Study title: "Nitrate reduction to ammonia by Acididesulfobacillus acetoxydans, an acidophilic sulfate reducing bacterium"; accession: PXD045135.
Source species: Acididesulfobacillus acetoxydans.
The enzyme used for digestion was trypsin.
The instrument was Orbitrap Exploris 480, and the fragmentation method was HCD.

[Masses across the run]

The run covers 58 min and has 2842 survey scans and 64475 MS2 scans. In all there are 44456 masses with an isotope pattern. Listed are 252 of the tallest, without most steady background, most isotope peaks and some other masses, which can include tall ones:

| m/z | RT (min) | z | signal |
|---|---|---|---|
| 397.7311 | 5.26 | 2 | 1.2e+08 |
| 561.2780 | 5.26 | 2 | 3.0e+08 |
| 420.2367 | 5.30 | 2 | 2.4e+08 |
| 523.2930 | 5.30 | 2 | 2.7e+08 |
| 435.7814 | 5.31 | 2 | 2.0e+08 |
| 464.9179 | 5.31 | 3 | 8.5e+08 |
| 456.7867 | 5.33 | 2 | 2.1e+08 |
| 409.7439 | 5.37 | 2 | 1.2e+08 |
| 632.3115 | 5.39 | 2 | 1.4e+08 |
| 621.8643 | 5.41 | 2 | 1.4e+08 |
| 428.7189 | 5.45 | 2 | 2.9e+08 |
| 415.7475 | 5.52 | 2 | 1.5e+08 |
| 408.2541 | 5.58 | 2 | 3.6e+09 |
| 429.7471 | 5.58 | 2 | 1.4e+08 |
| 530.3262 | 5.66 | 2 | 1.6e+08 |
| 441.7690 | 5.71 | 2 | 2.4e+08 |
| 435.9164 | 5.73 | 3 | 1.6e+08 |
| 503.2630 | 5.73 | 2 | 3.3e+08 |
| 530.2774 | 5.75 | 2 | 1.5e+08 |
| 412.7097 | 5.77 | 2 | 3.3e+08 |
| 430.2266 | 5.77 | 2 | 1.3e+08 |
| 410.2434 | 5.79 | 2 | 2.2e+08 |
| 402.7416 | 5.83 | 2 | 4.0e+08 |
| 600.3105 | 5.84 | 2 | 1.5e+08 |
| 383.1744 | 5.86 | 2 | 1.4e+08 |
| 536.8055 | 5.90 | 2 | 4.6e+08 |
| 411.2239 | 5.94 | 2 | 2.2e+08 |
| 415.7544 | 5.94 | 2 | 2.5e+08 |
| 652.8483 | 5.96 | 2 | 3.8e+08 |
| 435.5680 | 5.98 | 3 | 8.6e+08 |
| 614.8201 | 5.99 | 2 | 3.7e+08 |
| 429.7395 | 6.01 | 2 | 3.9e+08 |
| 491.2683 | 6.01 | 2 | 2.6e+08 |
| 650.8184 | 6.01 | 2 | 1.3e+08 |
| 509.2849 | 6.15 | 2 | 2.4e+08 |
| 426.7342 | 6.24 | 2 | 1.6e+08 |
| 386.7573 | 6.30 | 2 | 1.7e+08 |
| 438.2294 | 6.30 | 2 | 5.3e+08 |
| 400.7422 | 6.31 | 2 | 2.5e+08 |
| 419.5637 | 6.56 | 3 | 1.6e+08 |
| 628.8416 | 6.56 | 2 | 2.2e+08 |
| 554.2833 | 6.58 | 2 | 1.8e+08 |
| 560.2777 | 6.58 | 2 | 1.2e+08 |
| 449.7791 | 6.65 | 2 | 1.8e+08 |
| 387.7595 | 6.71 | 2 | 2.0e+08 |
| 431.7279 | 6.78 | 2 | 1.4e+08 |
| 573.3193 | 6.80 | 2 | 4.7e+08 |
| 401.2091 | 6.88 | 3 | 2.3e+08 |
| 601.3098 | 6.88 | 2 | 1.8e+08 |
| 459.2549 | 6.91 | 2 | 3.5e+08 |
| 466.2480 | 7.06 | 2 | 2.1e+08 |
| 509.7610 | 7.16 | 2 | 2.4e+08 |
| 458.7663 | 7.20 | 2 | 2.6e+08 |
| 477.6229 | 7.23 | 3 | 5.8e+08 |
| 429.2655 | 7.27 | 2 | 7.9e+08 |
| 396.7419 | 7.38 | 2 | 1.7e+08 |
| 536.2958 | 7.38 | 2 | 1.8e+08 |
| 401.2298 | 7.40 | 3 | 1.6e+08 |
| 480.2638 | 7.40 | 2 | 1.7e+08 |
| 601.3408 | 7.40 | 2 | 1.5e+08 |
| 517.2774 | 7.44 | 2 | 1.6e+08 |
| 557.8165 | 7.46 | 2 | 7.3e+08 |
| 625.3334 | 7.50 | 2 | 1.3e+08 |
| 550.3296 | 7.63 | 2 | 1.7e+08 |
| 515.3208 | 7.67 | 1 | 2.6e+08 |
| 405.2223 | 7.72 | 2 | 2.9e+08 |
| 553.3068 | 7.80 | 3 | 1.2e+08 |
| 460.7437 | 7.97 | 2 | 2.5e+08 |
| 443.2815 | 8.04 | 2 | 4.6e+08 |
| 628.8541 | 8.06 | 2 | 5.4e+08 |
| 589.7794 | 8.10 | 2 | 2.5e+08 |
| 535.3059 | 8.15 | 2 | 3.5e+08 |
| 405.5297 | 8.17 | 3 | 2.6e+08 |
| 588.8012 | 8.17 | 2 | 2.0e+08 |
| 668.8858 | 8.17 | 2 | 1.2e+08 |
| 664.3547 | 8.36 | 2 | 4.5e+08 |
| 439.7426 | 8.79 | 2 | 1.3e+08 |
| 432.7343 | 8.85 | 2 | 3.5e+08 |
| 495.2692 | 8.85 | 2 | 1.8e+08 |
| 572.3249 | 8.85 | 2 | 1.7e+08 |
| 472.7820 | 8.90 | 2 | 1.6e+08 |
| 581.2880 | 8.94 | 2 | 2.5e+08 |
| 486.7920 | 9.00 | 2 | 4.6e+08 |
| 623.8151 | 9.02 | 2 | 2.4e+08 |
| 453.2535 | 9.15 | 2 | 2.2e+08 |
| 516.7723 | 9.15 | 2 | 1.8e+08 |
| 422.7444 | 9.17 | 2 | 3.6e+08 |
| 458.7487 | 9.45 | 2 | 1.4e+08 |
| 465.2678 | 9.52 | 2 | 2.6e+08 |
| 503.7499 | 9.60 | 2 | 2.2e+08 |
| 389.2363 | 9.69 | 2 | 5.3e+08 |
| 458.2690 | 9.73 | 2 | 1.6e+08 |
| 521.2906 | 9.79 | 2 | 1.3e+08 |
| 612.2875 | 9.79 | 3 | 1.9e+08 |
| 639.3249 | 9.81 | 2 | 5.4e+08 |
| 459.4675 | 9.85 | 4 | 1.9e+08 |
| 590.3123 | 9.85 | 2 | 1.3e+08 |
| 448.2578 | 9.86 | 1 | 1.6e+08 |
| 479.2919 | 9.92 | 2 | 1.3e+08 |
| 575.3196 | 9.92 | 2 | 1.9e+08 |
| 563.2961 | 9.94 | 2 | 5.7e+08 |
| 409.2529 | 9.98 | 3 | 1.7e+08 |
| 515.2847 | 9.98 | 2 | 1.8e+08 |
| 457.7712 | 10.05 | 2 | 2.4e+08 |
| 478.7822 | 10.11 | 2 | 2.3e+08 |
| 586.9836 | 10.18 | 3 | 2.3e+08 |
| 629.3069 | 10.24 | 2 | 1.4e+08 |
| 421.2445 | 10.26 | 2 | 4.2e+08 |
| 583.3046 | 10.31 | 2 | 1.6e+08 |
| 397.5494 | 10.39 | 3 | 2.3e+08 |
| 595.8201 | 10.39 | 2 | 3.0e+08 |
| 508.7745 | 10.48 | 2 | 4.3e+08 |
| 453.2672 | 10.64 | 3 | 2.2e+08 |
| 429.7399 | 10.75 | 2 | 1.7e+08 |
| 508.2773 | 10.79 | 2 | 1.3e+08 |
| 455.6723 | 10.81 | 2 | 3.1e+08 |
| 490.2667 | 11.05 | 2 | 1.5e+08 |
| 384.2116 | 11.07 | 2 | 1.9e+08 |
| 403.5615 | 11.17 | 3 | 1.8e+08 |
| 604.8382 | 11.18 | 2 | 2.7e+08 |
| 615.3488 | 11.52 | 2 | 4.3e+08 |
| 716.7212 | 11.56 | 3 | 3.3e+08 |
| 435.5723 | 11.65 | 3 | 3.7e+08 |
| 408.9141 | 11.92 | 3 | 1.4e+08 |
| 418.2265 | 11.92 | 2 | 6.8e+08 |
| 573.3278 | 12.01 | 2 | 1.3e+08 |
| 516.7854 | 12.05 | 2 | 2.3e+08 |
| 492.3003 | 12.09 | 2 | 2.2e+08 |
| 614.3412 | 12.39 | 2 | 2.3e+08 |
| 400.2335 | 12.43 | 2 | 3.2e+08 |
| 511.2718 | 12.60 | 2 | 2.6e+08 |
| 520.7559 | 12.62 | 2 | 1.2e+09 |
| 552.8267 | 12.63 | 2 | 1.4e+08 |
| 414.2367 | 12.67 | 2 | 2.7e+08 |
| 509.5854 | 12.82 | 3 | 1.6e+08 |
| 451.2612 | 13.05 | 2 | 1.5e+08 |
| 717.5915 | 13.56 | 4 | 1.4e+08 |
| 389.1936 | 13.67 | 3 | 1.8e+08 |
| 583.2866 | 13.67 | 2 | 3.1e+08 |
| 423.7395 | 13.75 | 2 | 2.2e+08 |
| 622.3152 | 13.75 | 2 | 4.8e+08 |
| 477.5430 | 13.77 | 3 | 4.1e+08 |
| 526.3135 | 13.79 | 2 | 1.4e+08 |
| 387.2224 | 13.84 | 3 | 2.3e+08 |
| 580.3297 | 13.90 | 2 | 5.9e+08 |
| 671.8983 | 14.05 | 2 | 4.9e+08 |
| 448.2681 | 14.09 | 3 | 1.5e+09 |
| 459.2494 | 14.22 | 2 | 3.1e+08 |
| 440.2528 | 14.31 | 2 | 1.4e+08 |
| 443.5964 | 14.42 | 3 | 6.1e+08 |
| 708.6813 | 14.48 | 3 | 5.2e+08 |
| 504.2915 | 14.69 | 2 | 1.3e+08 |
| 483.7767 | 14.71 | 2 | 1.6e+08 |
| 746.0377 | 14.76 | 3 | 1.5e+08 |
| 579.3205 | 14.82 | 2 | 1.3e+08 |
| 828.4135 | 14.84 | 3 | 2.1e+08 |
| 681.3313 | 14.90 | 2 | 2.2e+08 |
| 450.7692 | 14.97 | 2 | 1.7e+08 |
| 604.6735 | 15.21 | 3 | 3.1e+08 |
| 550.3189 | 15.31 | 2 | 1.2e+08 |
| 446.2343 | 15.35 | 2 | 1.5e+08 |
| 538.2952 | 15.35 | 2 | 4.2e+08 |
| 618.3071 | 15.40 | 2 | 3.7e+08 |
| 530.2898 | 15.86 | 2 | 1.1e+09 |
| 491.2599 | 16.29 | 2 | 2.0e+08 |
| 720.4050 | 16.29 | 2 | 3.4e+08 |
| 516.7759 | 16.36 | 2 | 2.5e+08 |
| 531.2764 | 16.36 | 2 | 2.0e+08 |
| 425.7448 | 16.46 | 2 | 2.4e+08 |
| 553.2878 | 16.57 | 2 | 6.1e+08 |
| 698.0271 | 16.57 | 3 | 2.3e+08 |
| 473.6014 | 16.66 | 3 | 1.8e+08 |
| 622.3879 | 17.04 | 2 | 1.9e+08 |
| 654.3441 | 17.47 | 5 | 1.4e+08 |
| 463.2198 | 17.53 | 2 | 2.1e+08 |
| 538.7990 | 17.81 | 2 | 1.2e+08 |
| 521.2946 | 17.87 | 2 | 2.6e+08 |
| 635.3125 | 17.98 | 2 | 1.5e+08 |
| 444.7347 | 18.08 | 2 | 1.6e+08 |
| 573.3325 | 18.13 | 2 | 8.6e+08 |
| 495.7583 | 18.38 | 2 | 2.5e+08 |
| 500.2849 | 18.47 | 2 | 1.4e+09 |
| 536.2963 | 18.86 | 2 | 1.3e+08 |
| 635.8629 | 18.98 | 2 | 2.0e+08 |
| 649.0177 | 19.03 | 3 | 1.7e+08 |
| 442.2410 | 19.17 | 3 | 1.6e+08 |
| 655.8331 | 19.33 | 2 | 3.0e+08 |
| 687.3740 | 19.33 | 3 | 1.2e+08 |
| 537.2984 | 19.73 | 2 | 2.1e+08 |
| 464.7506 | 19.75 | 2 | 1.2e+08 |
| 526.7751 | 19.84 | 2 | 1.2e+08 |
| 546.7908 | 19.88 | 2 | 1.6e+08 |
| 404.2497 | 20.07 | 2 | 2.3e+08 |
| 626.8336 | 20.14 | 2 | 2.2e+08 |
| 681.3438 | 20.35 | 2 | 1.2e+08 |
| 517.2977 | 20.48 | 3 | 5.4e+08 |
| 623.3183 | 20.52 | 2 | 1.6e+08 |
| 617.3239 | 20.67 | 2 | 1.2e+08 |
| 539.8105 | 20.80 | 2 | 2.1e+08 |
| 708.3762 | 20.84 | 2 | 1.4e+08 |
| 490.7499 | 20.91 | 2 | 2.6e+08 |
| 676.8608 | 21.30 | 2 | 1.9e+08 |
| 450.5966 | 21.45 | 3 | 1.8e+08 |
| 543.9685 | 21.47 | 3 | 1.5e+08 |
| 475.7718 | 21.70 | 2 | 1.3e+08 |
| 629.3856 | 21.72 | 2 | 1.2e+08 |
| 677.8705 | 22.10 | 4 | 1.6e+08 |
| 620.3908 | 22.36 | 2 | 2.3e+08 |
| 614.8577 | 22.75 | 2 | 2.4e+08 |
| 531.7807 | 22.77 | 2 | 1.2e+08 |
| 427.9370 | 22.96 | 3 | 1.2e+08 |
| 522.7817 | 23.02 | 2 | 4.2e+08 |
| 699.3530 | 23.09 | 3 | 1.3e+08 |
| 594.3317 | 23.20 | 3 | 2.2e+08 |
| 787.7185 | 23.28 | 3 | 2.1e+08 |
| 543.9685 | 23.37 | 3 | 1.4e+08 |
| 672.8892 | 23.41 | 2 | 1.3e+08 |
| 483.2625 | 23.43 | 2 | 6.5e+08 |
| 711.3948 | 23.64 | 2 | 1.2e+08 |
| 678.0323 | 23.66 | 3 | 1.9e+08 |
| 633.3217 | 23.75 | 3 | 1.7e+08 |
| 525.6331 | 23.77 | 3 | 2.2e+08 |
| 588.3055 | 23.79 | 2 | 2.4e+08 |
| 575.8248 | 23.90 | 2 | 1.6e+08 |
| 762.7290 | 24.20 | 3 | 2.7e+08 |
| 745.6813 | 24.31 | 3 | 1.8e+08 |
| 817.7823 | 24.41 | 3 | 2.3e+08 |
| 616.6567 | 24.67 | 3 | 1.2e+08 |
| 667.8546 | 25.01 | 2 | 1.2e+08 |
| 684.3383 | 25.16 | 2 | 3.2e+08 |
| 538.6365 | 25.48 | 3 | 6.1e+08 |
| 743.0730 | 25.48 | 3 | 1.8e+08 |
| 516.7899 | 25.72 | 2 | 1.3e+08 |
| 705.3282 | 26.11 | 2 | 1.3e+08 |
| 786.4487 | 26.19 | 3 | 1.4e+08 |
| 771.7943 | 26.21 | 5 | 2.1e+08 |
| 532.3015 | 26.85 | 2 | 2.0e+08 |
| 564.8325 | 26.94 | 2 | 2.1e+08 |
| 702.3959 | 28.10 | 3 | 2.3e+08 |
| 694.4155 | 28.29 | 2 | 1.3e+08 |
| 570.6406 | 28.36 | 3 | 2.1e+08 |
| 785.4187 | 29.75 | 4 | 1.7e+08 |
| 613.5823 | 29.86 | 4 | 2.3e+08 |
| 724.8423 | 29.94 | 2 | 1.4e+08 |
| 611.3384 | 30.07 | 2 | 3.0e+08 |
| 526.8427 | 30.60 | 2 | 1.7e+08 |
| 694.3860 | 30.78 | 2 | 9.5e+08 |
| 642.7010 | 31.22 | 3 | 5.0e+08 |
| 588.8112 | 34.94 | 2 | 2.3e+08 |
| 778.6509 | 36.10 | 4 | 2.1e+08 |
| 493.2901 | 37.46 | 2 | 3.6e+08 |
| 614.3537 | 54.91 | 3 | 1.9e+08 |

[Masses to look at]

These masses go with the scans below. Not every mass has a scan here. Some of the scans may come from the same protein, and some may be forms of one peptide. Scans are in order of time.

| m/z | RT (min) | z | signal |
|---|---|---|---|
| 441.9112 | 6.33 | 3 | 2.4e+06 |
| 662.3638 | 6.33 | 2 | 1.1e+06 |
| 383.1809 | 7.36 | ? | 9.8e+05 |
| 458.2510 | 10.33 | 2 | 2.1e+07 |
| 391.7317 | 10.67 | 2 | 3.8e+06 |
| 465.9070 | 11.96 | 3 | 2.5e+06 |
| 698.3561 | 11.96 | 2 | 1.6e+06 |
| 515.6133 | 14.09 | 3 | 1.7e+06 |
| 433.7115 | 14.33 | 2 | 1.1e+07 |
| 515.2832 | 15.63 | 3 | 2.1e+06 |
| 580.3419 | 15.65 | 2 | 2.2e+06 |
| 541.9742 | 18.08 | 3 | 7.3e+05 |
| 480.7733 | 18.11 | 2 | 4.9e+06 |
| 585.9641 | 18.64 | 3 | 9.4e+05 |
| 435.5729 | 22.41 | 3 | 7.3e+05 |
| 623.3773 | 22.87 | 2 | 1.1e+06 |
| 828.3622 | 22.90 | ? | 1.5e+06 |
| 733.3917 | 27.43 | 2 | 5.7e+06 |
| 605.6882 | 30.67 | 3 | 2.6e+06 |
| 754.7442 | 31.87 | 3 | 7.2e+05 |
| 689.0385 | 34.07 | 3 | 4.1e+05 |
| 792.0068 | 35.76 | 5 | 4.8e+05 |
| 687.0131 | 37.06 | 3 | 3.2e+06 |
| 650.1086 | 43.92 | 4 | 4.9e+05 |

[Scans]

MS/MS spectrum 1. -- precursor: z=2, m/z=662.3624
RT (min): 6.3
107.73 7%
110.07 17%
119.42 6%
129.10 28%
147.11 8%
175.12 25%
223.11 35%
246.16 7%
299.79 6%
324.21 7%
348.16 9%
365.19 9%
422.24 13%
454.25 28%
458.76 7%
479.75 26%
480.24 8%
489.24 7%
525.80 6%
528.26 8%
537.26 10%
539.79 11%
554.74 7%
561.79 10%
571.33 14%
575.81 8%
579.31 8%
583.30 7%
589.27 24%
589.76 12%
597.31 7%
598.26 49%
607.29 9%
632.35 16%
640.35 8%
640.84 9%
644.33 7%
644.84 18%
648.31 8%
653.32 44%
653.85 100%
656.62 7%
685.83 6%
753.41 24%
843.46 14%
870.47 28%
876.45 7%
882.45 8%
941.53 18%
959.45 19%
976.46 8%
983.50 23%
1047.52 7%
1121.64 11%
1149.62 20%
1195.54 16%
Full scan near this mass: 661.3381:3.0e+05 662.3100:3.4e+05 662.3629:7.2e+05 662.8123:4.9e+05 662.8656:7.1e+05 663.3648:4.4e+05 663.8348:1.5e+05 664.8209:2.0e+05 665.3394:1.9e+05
Plausible peptides:
* LARTEGLEAHAR (high)
Peak annotations:
175.12 → y_1 +R
246.16 → y_2 +A
454.25 → y_4 +AH
583.30 → y_5 +E
753.41 → y_7 +GL
882.45 → y_8 +E
983.50 → y_9 +T
571.33 → b_5
870.47 → b_8 +GLE
941.53 → b_9 +A
539.79 → b_10^2+ +H
1149.62 → b_11 +A
561.79 → y_10-NH3^2+
597.31 → y_11-NH3^2+
324.21 → b_3-NH3
653.85 → prec-NH3^2+
110.07 → imm. H

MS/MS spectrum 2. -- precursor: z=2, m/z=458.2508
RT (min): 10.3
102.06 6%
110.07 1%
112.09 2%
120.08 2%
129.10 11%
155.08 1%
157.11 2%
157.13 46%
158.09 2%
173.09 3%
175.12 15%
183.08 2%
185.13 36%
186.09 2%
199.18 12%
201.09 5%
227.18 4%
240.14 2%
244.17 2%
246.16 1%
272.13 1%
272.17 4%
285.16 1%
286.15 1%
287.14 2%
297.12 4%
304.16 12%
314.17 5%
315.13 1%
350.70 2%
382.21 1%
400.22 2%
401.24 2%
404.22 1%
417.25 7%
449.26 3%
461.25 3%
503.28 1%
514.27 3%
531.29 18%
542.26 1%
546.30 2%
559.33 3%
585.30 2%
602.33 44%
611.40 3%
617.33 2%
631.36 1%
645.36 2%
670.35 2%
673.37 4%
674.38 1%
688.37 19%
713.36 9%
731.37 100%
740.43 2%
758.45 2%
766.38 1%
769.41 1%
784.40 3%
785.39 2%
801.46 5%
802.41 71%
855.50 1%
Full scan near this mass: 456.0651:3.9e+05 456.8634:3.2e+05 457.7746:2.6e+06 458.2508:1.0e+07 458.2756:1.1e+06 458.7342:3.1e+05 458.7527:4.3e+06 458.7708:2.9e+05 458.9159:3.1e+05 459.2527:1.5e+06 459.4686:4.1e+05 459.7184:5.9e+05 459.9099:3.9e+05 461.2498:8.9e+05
Plausible peptides:
* LAEANLER (high)
Peak annotations:
175.12 → y_1 +R
304.16 → y_2 +E
417.25 → y_3 +L
531.29 → y_4 +N
602.33 → y_5 +A
731.37 → y_6 +E
802.41 → y_7 +A
185.13 → b_2 +LA
314.17 → b_3 +E
157.11 → y_1-H2O
158.09 → y_1-NH3
286.15 → y_2-H2O
287.14 → y_2-NH3
400.22 → y_3-NH3
514.27 → y_4-NH3
585.30 → y_5-NH3
713.36 → y_6-H2O
784.40 → y_7-H2O
785.39 → y_7-NH3
157.13 → a_2
173.09 → AE-CO internal
183.08 → AE-H2O internal
186.09 → AN internal
201.09 → AE internal
297.12 → EAN-H2O internal
315.13 → EAN internal
102.06 → imm. E
112.09 → imm. R-NH3

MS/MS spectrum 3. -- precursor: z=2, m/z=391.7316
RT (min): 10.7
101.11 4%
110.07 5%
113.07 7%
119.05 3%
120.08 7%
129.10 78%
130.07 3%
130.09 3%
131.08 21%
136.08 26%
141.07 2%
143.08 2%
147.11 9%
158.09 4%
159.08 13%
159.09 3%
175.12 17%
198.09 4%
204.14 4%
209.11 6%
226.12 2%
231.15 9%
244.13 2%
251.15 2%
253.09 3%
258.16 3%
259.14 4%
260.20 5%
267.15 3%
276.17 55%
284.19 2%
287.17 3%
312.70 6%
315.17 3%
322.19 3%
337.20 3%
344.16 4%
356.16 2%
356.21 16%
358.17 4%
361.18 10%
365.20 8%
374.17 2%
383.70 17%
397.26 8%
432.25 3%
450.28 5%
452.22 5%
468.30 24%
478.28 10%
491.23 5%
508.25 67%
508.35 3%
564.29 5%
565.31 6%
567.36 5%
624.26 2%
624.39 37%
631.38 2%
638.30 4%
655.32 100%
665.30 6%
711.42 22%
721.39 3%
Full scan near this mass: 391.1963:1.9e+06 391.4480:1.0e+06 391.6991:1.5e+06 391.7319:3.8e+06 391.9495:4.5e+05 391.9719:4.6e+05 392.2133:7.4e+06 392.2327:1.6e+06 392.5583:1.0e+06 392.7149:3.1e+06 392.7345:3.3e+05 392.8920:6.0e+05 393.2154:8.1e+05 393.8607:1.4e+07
Plausible peptides:
* ASGVAHIK (high)
Peak annotations:
147.11 → y_1 +K
260.20 → y_2 +I
397.26 → y_3 +H
468.30 → y_4 +A
567.36 → y_5 +V
284.19 → y_5^2+
624.39 → y_6 +G
312.70 → y_6^2+
711.42 → y_7 +S
356.21 → y_7^2+
159.08 → b_2 +AS
315.17 → b_4 +GV
129.10 → y_1-H2O
130.09 → y_1-NH3
450.28 → y_4-H2O
141.07 → b_2-H2O
198.09 → b_3-H2O
131.08 → a_2
287.17 → a_4
226.12 → SGV-H2O internal
244.13 → SGV internal
322.19 → AHI internal
365.20 → GVAH internal
101.11 → imm. K
110.07 → imm. H

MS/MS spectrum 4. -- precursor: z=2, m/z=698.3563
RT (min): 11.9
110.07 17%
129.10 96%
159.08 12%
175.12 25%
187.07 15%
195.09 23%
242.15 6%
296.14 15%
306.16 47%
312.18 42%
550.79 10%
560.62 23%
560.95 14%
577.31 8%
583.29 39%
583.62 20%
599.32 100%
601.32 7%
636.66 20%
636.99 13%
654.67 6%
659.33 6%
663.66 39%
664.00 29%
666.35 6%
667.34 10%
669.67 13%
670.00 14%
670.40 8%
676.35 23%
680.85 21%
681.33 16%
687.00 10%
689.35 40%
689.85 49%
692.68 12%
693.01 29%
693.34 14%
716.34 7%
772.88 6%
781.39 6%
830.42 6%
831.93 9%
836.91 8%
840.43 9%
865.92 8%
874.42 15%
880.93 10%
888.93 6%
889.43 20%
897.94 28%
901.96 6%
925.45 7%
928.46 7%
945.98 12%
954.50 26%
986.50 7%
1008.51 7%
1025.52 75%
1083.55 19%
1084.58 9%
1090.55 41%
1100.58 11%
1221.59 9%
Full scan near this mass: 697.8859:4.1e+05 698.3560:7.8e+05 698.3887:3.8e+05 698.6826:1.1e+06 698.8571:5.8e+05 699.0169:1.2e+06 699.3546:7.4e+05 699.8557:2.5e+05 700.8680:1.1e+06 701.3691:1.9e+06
Plausible peptides:
* HGTPMPIRAEMR (fairly high)
Peak annotations:
175.12 → y_1 +R
306.16 → y_2 +M
1100.58 → y_9
550.79 → y_9^2+
601.32 → y_10^2+ +T
195.09 → b_2 +HG
296.14 → b_3 +T
1090.55 → b_10
1221.59 → b_11 +M
986.50 → y_8-NH3
1083.55 → y_9-NH3
689.35 → prec-H2O^2+
689.85 → prec-NH3^2+
110.07 → imm. H

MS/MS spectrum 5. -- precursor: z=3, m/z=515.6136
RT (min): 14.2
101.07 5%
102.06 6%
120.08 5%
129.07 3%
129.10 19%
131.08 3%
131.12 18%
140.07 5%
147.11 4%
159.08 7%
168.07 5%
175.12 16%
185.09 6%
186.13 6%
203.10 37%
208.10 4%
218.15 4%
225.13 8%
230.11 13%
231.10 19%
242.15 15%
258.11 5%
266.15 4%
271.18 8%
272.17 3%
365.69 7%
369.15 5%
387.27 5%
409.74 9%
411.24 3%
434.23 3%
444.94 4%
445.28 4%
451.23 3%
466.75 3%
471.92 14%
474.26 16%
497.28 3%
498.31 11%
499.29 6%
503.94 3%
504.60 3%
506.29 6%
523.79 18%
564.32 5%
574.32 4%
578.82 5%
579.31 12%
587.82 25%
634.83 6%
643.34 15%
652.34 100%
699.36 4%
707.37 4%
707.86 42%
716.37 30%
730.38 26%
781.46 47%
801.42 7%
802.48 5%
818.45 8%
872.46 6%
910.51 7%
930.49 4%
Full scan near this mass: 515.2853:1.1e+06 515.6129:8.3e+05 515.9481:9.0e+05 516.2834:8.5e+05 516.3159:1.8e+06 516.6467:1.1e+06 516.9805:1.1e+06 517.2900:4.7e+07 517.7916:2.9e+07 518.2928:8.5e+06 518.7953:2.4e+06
Plausible peptides:
* LQEQVEQVYRPR (high)
Peak annotations:
175.12 → y_1 +R
272.17 → y_2 +P
409.74 → y_6^2+
474.26 → y_7^2+ +E
523.79 → y_8^2+ +V
587.82 → y_9^2+ +Q
652.34 → y_10^2+ +E
716.37 → y_11^2+ +Q
242.15 → b_2 +LQ
574.32 → y_4-NH3
930.49 → y_7-NH3
578.82 → y_9-H2O^2+
579.31 → y_9-NH3^2+
643.34 → y_10-H2O^2+
707.37 → y_11-H2O^2+
707.86 → y_11-NH3^2+
225.13 → b_2-NH3
230.11 → QE-CO internal
258.11 → QE internal
101.07 → imm. Q
102.06 → imm. E

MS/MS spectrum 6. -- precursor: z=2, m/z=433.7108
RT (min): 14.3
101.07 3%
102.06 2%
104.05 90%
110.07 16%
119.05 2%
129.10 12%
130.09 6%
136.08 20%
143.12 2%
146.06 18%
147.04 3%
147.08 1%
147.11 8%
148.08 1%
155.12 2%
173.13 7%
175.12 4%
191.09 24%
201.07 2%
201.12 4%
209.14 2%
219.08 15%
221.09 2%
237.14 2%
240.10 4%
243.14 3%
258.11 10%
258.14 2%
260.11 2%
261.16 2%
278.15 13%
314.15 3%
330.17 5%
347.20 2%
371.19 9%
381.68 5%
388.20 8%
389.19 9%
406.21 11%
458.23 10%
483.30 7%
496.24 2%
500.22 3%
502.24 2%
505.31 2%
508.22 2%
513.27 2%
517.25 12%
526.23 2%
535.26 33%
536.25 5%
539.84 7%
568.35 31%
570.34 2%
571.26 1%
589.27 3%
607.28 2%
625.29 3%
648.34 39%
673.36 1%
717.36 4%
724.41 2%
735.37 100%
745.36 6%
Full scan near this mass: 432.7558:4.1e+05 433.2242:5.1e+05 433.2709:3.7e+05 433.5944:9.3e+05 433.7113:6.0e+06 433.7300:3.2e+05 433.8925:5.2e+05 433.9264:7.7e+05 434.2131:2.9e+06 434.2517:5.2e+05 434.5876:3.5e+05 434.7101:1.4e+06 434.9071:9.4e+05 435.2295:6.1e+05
Plausible peptides:
* MSIEQMK (high)
Peak annotations:
147.11 → y_1 +K
278.15 → y_2 +M
406.21 → y_3 +Q
535.26 → y_4 +E
648.34 → y_5 +I
735.37 → y_6 +S
219.08 → b_2 +MS
589.27 → b_5 +IEQ
129.10 → y_1-H2O
130.09 → y_1-NH3
388.20 → y_3-H2O
389.19 → y_3-NH3
517.25 → y_4-H2O
717.36 → y_6-H2O
201.07 → b_2-H2O
314.15 → b_3-H2O
571.26 → b_5-H2O
191.09 → a_2
173.13 → SI-CO internal
201.12 → SI internal
240.10 → EQ-H2O internal
243.14 → IE internal
258.11 → EQ internal
260.11 → QM internal
330.17 → SIE internal
371.19 → IEQ internal
458.23 → SIEQ internal
502.24 → IEQM internal
101.07 → imm. Q
102.06 → imm. E
104.05 → imm. M

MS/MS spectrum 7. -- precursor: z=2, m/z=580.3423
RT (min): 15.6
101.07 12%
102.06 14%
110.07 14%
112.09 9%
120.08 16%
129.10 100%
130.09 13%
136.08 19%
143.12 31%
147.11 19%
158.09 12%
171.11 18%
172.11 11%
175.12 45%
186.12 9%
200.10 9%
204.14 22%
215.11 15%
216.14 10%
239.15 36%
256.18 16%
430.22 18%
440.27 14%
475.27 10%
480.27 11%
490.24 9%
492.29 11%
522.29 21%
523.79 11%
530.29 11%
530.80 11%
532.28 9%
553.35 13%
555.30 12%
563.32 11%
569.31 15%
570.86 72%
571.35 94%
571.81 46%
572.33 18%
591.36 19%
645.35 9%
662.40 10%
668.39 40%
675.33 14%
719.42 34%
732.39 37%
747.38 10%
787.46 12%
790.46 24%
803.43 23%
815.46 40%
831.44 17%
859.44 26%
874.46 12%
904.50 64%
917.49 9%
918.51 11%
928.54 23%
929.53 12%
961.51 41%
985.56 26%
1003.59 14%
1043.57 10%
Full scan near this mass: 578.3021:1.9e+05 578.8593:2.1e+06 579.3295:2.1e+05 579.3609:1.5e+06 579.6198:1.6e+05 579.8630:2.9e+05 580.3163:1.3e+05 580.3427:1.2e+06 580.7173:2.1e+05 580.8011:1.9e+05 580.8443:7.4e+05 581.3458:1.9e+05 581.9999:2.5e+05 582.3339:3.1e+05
Plausible peptides:
* VRNAGAVFLGR (high)
Peak annotations:
175.12 → y_1 +R
492.29 → y_4 +FLG
591.36 → y_5 +V
662.40 → y_6 +A
719.42 → y_7 +G
790.46 → y_8 +A
904.50 → y_9 +N
530.80 → y_10^2+ +R
256.18 → b_2 +VR
569.31 → b_6
668.39 → b_7 +V
815.46 → b_8 +F
928.54 → b_9 +L
985.56 → b_10 +G
158.09 → y_1-NH3
215.11 → y_2-NH3
475.27 → y_4-NH3
1043.57 → y_10-NH3
522.29 → y_10-NH3^2+
239.15 → b_2-NH3
480.27 → b_5-H2O
787.46 → a_8
112.09 → imm. R-NH3
120.08 → imm. F
Probable second peptide in the scan: QASAASLDEIR (2+, m/z 580.80): b_2 200.10, y_5 645.35, y_6 732.39, y_7 803.43, y_8 874.46

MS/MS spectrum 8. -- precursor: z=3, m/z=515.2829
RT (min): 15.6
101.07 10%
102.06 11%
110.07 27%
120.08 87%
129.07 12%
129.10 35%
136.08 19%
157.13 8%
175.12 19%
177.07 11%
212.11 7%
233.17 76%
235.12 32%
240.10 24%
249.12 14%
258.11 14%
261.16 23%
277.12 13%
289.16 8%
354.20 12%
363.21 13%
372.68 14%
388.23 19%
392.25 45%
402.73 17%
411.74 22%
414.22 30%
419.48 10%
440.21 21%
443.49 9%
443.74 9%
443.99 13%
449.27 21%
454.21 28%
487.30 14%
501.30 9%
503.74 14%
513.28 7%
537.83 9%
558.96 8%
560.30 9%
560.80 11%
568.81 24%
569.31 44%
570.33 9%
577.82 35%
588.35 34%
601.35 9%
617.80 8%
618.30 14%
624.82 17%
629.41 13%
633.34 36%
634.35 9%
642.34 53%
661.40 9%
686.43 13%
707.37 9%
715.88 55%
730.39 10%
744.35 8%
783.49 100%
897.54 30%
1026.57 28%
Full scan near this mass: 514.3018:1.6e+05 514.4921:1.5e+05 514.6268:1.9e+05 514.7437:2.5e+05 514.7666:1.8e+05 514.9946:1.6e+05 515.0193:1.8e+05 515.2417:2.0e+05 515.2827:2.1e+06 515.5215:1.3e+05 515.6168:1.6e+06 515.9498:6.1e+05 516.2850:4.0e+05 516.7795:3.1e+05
Plausible peptides:
* IFEQENPGIKVNR (high)
Peak annotations:
175.12 → y_1 +R
289.16 → y_2 +N
388.23 → y_3 +V
629.41 → y_5 +IK
686.43 → y_6 +G
783.49 → y_7 +P
392.25 → y_7^2+
897.54 → y_8 +N
449.27 → y_8^2+
1026.57 → y_9 +E
577.82 → y_10^2+ +Q
642.34 → y_11^2+ +E
715.88 → y_12^2+ +F
261.16 → b_2 +IF
568.81 → y_10-H2O^2+
569.31 → y_10-NH3^2+
633.34 → y_11-H2O^2+
707.37 → y_12-NH3^2+
233.17 → a_2
212.11 → NP internal
240.10 → EQ-H2O internal
249.12 → FE-CO internal
258.11 → EQ internal
277.12 → FE internal
101.07 → imm. Q
102.06 → imm. E
120.08 → imm. F

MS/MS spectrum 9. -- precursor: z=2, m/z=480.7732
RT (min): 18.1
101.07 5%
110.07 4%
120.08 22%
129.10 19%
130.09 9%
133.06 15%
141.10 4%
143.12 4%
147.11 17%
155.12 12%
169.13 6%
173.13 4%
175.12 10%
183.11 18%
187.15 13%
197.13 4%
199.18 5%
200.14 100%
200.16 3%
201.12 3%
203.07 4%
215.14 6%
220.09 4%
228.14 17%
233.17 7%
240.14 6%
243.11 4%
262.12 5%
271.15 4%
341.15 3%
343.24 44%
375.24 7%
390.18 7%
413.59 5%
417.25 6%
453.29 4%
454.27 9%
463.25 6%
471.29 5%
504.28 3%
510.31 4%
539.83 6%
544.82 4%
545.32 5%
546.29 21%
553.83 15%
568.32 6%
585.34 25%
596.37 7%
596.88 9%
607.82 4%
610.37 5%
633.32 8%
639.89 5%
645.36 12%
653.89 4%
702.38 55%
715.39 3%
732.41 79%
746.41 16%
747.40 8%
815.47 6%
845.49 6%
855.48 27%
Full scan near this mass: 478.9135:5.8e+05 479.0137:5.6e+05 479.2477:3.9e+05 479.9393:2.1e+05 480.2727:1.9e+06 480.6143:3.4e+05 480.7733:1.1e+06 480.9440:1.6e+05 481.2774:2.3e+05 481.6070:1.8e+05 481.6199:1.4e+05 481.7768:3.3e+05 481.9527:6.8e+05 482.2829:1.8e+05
Plausible peptides:
* NLFNQPVK at M+1 (fairly high)
Peak annotations:
147.11 → y_1 +K
343.24 → y_3 +PV
585.34 → y_5 +NQ
732.41 → y_6 +F
845.49 → y_7 +L
228.14 → b_2 +NL
129.10 → y_1-H2O
130.09 → y_1-NH3
453.29 → y_4-H2O
454.27 → y_4-NH3
568.32 → y_5-NH3
715.39 → y_6-NH3
200.14 → a_2
169.13 → PV-CO internal
197.13 → PV internal
243.11 → NQ internal
262.12 → FN internal
390.18 → FNQ internal
101.07 → imm. Q
120.08 → imm. F
Probable second peptide in the scan: GSLGVELER (2+, m/z 480.26): y_1 175.12, y_3 417.25, y_4 546.29, y_5 645.36, y_6 702.38, y_7 815.47

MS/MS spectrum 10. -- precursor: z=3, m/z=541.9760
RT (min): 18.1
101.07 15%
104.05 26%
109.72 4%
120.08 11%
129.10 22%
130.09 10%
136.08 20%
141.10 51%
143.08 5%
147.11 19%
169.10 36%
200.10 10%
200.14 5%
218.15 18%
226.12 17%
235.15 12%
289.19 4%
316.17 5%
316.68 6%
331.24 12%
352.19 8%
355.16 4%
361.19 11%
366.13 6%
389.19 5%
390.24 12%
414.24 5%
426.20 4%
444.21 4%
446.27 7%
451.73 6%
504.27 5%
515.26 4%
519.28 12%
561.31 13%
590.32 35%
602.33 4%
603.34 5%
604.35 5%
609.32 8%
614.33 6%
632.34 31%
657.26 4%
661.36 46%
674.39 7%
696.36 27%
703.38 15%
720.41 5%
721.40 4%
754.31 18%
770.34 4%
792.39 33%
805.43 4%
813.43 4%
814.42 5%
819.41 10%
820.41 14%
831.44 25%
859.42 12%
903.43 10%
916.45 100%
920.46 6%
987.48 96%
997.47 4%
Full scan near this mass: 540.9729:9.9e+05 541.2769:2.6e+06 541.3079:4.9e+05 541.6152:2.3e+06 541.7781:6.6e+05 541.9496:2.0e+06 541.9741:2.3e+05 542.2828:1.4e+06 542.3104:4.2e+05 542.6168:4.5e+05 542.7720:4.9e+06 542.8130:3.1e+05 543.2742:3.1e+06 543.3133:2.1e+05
Plausible peptides:
* LHNKVNLMEELRK (fairly high)
Peak annotations:
147.11 → y_1 +K
674.39 → y_5
805.43 → y_6 +M
504.27 → y_12^3+
661.36 → b_11^2+
129.10 → y_1-H2O
130.09 → y_1-NH3
200.14 → y_3-NH3^2+
104.05 → imm. M

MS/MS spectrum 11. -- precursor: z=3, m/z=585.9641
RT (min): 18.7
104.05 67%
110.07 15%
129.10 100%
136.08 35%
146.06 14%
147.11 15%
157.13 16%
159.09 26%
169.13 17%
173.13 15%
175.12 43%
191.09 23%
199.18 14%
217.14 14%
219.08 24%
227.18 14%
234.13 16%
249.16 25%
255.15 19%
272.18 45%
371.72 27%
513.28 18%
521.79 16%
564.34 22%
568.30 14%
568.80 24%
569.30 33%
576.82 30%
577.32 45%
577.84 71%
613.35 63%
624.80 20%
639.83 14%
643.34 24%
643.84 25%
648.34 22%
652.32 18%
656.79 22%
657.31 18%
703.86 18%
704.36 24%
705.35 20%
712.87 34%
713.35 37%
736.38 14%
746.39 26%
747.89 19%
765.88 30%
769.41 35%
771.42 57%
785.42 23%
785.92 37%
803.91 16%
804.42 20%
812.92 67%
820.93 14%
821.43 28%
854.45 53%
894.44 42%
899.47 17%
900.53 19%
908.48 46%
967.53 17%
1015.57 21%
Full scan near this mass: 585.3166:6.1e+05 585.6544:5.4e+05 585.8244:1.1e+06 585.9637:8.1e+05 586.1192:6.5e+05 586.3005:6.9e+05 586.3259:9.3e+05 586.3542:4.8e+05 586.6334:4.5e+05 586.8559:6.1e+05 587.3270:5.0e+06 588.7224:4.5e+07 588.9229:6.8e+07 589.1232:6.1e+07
Plausible peptides:
* MSIEQMKHGTPMPIR (high)
Peak annotations:
175.12 → y_1 +R
613.35 → y_5
771.42 → y_7 +GT
908.48 → y_8 +H
648.34 → y_11^2+ +QMK
712.87 → y_12^2+ +E
769.41 → y_13^2+ +I
513.28 → y_13^3+
812.92 → y_14^2+ +S
219.08 → b_2 +MS
639.83 → y_11-NH3^2+
703.86 → y_12-H2O^2+
803.91 → y_14-H2O^2+
804.42 → y_14-NH3^2+
191.09 → a_2
104.05 → imm. M
110.07 → imm. H
704.36 → y_12-H2O^2+ isotope

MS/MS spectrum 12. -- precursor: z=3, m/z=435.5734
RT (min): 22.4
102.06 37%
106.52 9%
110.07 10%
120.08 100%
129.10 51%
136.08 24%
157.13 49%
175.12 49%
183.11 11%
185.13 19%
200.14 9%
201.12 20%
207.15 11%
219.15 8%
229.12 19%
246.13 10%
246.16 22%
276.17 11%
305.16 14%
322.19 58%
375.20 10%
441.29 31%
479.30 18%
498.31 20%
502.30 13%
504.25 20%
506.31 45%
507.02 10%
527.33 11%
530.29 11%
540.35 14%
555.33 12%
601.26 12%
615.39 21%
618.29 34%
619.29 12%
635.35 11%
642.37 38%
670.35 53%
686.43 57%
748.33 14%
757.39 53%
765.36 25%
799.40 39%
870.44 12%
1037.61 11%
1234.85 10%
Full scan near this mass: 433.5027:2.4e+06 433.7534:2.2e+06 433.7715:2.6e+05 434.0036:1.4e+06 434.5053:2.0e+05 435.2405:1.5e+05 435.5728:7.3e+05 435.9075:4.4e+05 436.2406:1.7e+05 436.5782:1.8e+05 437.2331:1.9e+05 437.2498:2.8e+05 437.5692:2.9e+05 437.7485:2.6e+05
Plausible peptides:
* VRLEGDEALFR (high)
Peak annotations:
175.12 → y_1 +R
322.19 → y_2 +F
506.31 → y_4 +AL
635.35 → y_5 +E
185.13 → b_3^2+ +VRL
498.31 → b_4 +E
555.33 → b_5 +G
670.35 → b_6 +D
799.40 → b_7 +E
870.44 → b_8 +A
305.16 → y_2-NH3
102.06 → imm. E
120.08 → imm. F
Probable second peptide in the scan: AKQIVFNEEAR (3+, m/z 435.57): b_2 200.14, y_2 246.16, y_3 375.20, b_4 441.29, y_4 504.25, b_5 540.35, y_5 618.29, y_6 765.36

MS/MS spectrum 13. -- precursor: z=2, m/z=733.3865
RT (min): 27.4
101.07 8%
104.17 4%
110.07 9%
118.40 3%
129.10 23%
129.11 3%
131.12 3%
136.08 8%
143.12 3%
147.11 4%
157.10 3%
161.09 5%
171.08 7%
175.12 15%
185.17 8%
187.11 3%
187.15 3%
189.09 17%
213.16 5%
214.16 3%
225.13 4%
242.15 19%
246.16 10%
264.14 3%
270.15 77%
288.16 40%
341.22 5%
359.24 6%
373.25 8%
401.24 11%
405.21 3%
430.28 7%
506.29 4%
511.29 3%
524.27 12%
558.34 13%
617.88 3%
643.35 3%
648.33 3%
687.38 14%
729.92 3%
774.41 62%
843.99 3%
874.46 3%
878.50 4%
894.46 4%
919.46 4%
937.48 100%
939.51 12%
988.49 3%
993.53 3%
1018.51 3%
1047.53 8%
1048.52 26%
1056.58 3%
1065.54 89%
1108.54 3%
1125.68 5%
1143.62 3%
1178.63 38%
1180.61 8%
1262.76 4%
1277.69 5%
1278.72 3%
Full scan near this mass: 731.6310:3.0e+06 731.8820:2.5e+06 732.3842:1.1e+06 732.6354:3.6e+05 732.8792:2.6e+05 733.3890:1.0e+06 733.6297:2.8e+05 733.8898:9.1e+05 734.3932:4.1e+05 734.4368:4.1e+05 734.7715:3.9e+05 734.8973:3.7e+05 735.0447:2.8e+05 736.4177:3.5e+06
Plausible peptides:
* TSVIQYSEQALAR (high)
Peak annotations:
175.12 → y_1 +R
246.16 → y_2 +A
359.24 → y_3 +L
430.28 → y_4 +A
558.34 → y_5 +Q
687.38 → y_6 +E
774.41 → y_7 +S
937.48 → y_8 +Y
1065.54 → y_9 +Q
1178.63 → y_10 +I
1277.69 → y_11 +V
189.09 → b_2 +TS
288.16 → b_3 +V
401.24 → b_4 +I
919.46 → y_8-H2O
1047.53 → y_9-H2O
1048.52 → y_9-NH3
524.27 → y_9-H2O^2+
171.08 → b_2-H2O
270.15 → b_3-H2O
511.29 → b_5-H2O
161.09 → a_2
373.25 → a_4
185.17 → VI-CO internal
187.11 → SV internal
213.16 → VI internal
214.16 → IQ-CO internal
242.15 → IQ internal
341.22 → VIQ internal
101.07 → imm. Q
129.11 → imm. R
136.08 → imm. Y

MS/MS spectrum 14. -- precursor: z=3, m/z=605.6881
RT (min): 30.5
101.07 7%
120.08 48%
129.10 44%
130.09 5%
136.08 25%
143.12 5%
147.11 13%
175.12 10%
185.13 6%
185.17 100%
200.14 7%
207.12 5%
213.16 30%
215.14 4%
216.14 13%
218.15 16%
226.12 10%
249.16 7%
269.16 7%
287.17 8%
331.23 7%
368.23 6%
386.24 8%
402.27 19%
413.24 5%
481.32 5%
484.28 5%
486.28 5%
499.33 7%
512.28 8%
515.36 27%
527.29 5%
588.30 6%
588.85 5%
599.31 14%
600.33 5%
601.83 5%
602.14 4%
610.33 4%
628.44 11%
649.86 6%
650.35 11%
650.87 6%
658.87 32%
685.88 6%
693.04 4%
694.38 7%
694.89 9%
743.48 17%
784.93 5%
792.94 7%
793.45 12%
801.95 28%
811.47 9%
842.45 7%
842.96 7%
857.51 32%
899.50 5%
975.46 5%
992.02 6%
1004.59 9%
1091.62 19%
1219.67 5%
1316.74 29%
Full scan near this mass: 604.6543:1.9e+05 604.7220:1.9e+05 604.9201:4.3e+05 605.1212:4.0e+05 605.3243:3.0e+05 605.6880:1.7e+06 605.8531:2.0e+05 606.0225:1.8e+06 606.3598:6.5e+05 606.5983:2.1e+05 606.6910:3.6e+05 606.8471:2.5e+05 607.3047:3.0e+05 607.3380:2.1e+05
Plausible peptides:
* LVSKAPQSFNDIIALAK (high)
Peak annotations:
147.11 → y_1 +K
218.15 → y_2 +A
331.23 → y_3 +L
402.27 → y_4 +A
515.36 → y_5 +I
628.44 → y_6 +I
743.48 → y_7 +D
857.51 → y_8 +N
1004.59 → y_9 +F
1091.62 → y_10 +S
1219.67 → y_11 +Q
610.33 → y_11^2+
1316.74 → y_12 +P
658.87 → y_12^2+
694.38 → y_13^2+ +A
801.95 → y_15^2+ +SK
213.16 → b_2 +LV
499.33 → b_5 +SKA
811.47 → b_8 +PQS
129.10 → y_1-H2O
130.09 → y_1-NH3
200.14 → y_2-H2O
601.83 → y_11-NH3^2+
649.86 → y_12-H2O^2+
650.35 → y_12-NH3^2+
685.88 → y_13-NH3^2+
792.94 → y_15-H2O^2+
842.96 → y_16-NH3^2+
481.32 → b_5-H2O
793.45 → b_8-H2O
185.17 → a_2
216.14 → SK internal
226.12 → PQ internal
269.16 → SKA-H2O internal
287.17 → SKA internal
386.24 → VSKA internal
413.24 → DIIA internal
101.07 → imm. Q
120.08 → imm. F

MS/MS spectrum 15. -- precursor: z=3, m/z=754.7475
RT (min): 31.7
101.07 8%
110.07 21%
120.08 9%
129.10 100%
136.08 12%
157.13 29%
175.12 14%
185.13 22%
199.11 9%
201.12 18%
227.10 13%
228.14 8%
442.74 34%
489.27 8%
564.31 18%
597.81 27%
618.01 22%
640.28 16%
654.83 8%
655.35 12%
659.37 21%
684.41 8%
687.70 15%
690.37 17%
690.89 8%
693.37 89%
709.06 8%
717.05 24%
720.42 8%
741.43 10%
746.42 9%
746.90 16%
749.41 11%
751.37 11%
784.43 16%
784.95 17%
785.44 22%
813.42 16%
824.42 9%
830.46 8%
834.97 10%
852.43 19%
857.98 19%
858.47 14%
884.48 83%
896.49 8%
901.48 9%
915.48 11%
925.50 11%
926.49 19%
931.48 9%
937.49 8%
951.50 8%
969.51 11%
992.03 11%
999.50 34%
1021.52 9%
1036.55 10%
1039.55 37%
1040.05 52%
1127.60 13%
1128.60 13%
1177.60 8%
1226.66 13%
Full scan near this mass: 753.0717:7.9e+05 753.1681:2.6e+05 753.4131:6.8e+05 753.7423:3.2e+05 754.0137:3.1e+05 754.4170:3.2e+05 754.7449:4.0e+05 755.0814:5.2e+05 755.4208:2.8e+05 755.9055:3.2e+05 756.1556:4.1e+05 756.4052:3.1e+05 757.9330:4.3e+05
Plausible peptides:
* IAPEHFELVVKDPQQWLGR (high)
Peak annotations:
175.12 → y_1 +R
659.37 → y_5
884.48 → y_7 +PQ
442.74 → y_7^2+
999.50 → y_8 +D
1127.60 → y_9 +K
564.31 → y_9^2+
1226.66 → y_10 +V
784.43 → y_13^2+ +ELV
857.98 → y_14^2+ +F
926.49 → y_15^2+ +H
1039.55 → y_17^2+ +PE
693.37 → y_17^3+
717.05 → y_18^3+ +A
185.13 → b_2 +IA
937.49 → b_8
1036.55 → b_9 +V
157.13 → a_2
489.27 → FELV internal
640.28 → PEHFE internal
101.07 → imm. Q
110.07 → imm. H
120.08 → imm. F
1040.05 → y_17^2+ isotope
1128.60 → y_9 isotope

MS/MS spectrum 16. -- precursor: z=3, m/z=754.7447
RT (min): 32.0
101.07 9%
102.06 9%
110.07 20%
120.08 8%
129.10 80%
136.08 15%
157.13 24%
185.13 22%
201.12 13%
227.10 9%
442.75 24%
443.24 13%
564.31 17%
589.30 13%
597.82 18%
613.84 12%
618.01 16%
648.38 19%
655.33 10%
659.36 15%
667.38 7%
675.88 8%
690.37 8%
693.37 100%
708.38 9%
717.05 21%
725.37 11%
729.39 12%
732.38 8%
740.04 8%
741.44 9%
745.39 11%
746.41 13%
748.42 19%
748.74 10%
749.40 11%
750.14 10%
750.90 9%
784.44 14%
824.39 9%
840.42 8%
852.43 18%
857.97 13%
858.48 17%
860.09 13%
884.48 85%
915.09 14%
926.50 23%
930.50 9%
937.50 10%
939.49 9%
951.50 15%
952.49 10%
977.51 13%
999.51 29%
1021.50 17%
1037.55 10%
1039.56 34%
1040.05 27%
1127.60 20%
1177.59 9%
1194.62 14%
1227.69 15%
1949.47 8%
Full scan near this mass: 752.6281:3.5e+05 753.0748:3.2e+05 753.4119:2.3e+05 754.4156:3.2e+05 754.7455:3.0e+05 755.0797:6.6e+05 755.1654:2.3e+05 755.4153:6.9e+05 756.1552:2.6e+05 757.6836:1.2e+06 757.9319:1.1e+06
Same precursor as scan 15 and at about the same time. The peaks in common include that scan's y_9, y_9^2+, y_13^2+, y_14^2+, y_15^2+, y_17^2+, y_17^3+ and y_18^3+.
Plausible peptides:
* IAPEHFELVVKDPQQWLGR (high)
Peak annotations:
659.36 → y_5
884.48 → y_7 +PQ
442.75 → y_7^2+
999.51 → y_8 +D
1127.60 → y_9 +K
564.31 → y_9^2+
613.84 → y_10^2+ +V
784.44 → y_13^2+ +ELV
857.97 → y_14^2+ +F
926.50 → y_15^2+ +H
1039.56 → y_17^2+ +PE
693.37 → y_17^3+
717.05 → y_18^3+ +A
185.13 → b_2 +IA
824.39 → b_7
937.50 → b_8 +L
729.39 → b_13-H2O^2+
157.13 → a_2
748.74 → prec-H2O^3+
101.07 → imm. Q
102.06 → imm. E
110.07 → imm. H
120.08 → imm. F
858.48 → y_14^2+ isotope

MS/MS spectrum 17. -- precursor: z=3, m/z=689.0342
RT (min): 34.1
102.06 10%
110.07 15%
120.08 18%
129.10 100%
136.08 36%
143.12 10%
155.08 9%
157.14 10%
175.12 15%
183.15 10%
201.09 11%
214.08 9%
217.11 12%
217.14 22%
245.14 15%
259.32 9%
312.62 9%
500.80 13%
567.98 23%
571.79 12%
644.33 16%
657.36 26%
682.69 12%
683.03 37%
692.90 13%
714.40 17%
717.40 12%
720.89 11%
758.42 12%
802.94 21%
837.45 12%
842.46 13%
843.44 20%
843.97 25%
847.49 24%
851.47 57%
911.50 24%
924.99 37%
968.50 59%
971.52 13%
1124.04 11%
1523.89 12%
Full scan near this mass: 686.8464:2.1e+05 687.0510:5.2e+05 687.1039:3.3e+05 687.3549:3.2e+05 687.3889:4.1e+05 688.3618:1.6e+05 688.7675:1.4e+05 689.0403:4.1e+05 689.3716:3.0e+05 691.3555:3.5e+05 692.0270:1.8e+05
Plausible peptides:
* KSYGDEAALESRVAEILGR at M+1 (fairly high)
Peak annotations:
175.12 → y_1 +R
500.80 → y_9^2+
692.90 → y_13^2+
843.44 → y_16^2+ +GDE
924.99 → y_17^2+ +Y
968.50 → y_18^2+ +S
682.69 → prec-H2O^3+
683.03 → prec-NH3^3+
102.06 → imm. E
136.08 → imm. Y

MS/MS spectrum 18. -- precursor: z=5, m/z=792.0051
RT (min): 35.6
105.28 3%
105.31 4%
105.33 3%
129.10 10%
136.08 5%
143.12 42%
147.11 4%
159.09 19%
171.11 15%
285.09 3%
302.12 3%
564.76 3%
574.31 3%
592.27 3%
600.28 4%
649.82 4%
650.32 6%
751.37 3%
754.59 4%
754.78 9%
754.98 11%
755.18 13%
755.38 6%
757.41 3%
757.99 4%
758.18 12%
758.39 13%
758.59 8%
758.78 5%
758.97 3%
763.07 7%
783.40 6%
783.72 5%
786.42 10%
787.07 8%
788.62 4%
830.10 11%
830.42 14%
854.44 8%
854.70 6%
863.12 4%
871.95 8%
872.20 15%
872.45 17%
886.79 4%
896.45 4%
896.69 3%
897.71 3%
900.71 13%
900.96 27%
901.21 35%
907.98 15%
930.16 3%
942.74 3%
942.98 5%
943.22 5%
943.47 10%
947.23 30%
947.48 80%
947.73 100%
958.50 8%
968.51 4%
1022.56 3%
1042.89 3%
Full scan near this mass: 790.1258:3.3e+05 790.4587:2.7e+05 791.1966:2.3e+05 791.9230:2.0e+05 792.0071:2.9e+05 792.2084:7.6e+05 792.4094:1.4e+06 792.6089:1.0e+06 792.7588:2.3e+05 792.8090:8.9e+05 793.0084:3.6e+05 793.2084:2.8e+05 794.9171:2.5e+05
Plausible peptides:
* AVWDAMRPELEAVMANQKTPGQAAKDMQTKAEQLAK (fairly high)
Peak annotations:
147.11 → y_1 +K
574.31 → y_10^2+
907.98 → y_17^2+
958.50 → y_18^2+ +T
1022.56 → y_19^2+ +K
786.42 → y_22^3+ +ANQ
830.10 → y_23^3+ +M
863.12 → y_24^3+ +V
886.79 → y_25^3+ +A
1042.89 → y_29^3+
757.99 → y_34^5+
171.11 → b_2 +AV
649.82 → b_11^2+
129.10 → y_1-H2O
143.12 → a_2
159.09 → imm. W
650.32 → b_11^2+ isotope
758.18 → y_34^5+ isotope
758.39 → y_34^5+ 2nd isotope
758.59 → y_34^5+ 3rd isotope

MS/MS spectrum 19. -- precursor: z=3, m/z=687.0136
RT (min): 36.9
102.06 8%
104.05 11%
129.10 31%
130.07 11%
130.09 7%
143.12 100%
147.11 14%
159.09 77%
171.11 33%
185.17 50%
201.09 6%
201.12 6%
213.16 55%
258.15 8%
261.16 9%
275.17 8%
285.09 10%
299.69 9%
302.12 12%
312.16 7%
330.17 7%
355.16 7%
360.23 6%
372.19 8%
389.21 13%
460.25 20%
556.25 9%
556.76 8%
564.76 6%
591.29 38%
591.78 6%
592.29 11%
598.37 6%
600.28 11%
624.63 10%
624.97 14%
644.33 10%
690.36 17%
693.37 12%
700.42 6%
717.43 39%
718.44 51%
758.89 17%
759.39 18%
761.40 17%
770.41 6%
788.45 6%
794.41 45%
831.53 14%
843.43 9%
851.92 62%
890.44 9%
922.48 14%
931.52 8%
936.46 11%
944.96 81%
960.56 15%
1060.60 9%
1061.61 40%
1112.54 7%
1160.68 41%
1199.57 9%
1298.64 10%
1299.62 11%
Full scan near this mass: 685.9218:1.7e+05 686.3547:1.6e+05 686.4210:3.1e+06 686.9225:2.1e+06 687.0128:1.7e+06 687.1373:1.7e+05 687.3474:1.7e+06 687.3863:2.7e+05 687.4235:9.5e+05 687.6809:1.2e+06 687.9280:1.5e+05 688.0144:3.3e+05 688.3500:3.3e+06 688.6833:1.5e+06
Plausible peptides:
* AVWDAMRPELEAVMANQK (high)
Peak annotations:
147.11 → y_1 +K
275.17 → y_2 +Q
389.21 → y_3 +N
460.25 → y_4 +A
591.29 → y_5 +M
690.36 → y_6 +V
761.40 → y_7 +A
890.44 → y_8 +E
693.37 → y_12^2+
758.89 → y_13^2+ +M
794.41 → y_14^2+ +A
851.92 → y_15^2+ +D
944.96 → y_16^2+ +W
171.11 → b_2 +AV
1298.64 → b_11
129.10 → y_1-H2O
130.09 → y_1-NH3
258.15 → y_2-NH3
372.19 → y_3-NH3
936.46 → y_16-NH3^2+
143.12 → a_2
201.09 → EA internal
302.12 → WD internal
102.06 → imm. E
104.05 → imm. M
159.09 → imm. W
759.39 → y_13^2+ isotope

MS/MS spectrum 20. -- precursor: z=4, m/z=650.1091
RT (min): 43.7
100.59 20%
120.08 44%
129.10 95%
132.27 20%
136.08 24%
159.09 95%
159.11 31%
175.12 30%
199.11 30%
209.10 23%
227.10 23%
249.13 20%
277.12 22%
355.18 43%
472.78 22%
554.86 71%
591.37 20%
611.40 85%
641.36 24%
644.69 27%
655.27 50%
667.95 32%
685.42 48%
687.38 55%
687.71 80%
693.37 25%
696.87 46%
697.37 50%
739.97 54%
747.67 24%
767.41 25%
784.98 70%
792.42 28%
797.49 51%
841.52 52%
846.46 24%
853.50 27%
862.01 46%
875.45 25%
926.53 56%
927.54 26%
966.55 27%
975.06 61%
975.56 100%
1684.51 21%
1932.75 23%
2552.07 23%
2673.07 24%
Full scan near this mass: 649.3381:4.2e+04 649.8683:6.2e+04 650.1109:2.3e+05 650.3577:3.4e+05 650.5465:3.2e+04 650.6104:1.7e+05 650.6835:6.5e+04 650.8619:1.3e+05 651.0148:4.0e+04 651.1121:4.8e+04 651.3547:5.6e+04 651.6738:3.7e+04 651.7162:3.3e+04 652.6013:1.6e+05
Plausible peptides:
* VSWFEPEEDGSILGQLIRPLRR (fairly high)
Peak annotations:
175.12 → y_1 +R
554.86 → y_9^2+
611.40 → y_10^2+ +L
667.95 → y_11^2+ +I
739.97 → y_13^2+ +GS
797.49 → y_14^2+ +D
862.01 → y_15^2+ +E
926.53 → y_16^2+ +E
975.06 → y_17^2+ +P
693.37 → y_18^3+ +E
853.50 → y_15-NH3^2+
966.55 → y_17-NH3^2+
355.18 → b_3-H2O
159.11 → a_2
199.11 → EP-CO internal
209.10 → EP-H2O internal
227.10 → EP internal
277.12 → FE internal
120.08 → imm. F
159.09 → imm. W
975.56 → y_17^2+ isotope

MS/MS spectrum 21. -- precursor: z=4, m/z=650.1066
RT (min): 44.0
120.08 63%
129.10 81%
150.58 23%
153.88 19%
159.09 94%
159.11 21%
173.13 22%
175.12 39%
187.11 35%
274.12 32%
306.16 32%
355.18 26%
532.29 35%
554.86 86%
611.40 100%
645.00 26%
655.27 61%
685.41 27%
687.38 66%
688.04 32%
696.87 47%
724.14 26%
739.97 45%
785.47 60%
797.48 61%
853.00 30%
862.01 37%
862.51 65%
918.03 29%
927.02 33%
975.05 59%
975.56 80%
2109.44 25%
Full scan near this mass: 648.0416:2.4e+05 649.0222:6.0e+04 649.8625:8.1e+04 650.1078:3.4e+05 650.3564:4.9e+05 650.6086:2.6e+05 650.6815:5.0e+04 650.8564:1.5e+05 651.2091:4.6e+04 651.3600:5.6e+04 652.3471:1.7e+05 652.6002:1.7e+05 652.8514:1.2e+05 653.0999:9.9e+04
Same precursor as scan 20 and at about the same time. The peaks in common include that scan's y_1, y_9^2+, y_10^2+, y_13^2+, y_14^2+, y_15^2+ and y_17^2+.
Plausible peptides:
* VSWFEPEEDGSILGQLIRPLRR (fairly high)
Peak annotations:
175.12 → y_1 +R
554.86 → y_9^2+
611.40 → y_10^2+ +L
739.97 → y_13^2+ +GSI
797.48 → y_14^2+ +D
862.01 → y_15^2+ +E
975.05 → y_17^2+ +PE
187.11 → b_2 +VS
853.00 → y_15-H2O^2+
355.18 → b_3-H2O
159.11 → a_2
274.12 → SW internal
120.08 → imm. F
159.09 → imm. W
862.51 → y_15^2+ isotope
975.56 → y_17^2+ isotope

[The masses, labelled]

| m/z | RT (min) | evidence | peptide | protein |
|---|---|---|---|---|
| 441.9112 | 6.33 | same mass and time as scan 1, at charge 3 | LARTEGLEAHAR | hisD |
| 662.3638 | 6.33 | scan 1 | LARTEGLEAHAR | hisD |
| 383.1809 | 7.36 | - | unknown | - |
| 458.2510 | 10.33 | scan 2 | LAEANLER | hisD |
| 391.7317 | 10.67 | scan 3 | ASGVAHIK | rpsK |
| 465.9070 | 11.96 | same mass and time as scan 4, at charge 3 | HGTPMPIRAEMR | Bacterial extracellular solute-binding protein (A0A8S0XBP5) |
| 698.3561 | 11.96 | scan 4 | HGTPMPIRAEMR | Bacterial extracellular solute-binding protein (A0A8S0XBP5) |
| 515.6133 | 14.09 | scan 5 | LQEQVEQVYRPR | CorA-like Mg2+ transporter protein (A0A8S0W3W7) |
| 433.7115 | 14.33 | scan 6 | MSIEQMK | Bacterial extracellular solute-binding protein (A0A8S0XBP5) |
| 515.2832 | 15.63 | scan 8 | IFEQENPGIKVNR | Bacterial extracellular solute-binding protein (A0A8S0XBP5) |
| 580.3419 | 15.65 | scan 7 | VRNAGAVFLGR | hisD |
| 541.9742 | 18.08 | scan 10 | LHNKVNLMEELRK | ftsY |
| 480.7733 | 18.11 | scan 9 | NLFNQPVK at M+1 | Pyruvate:ferredoxin oxidoreductase (A0A8S0WWS8) |
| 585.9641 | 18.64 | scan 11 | MSIEQMKHGTPMPIR | Bacterial extracellular solute-binding protein (A0A8S0XBP5) |
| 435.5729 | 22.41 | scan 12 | VRLEGDEALFR | hisD |
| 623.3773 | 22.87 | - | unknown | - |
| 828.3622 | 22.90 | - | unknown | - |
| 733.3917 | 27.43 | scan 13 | TSVIQYSEQALAR | hisD |
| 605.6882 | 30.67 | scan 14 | LVSKAPQSFNDIIALAK | Bacterial extracellular solute-binding protein (A0A8S0XBP5) |
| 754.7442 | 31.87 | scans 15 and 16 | IAPEHFELVVKDPQQWLGR | hisD |
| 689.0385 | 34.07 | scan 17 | KSYGDEAALESRVAEILGR at M+1 | hisD |
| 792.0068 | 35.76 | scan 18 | AVWDAMRPELEAVMANQKTPGQAAKDMQTKAEQLAK | Bacterial extracellular solute-binding protein (A0A8S0XBP5) |
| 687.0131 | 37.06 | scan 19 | AVWDAMRPELEAVMANQK | Bacterial extracellular solute-binding protein (A0A8S0XBP5) |
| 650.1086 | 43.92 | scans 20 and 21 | VSWFEPEEDGSILGQLIRPLRR | hisD |

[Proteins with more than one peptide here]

- Scans 1, 2, 7, 12, 13, 15, 16, 17, 20 and 21: 8 peptides of Histidinol dehydrogenase (hisD, A0A8S0X6C4). These scans cover residues 6-13, 17-46, 100-121, 320-349, 387-399 and 407-418 of its 463 residues.
- Scans 4, 6, 8, 11, 14, 18 and 19: 7 peptides of Bacterial extracellular solute-binding protein (DEACI_0577, A0A8S0XBP5). These scans cover residues 65-77, 166-182 and 365-419 of its 424 residues.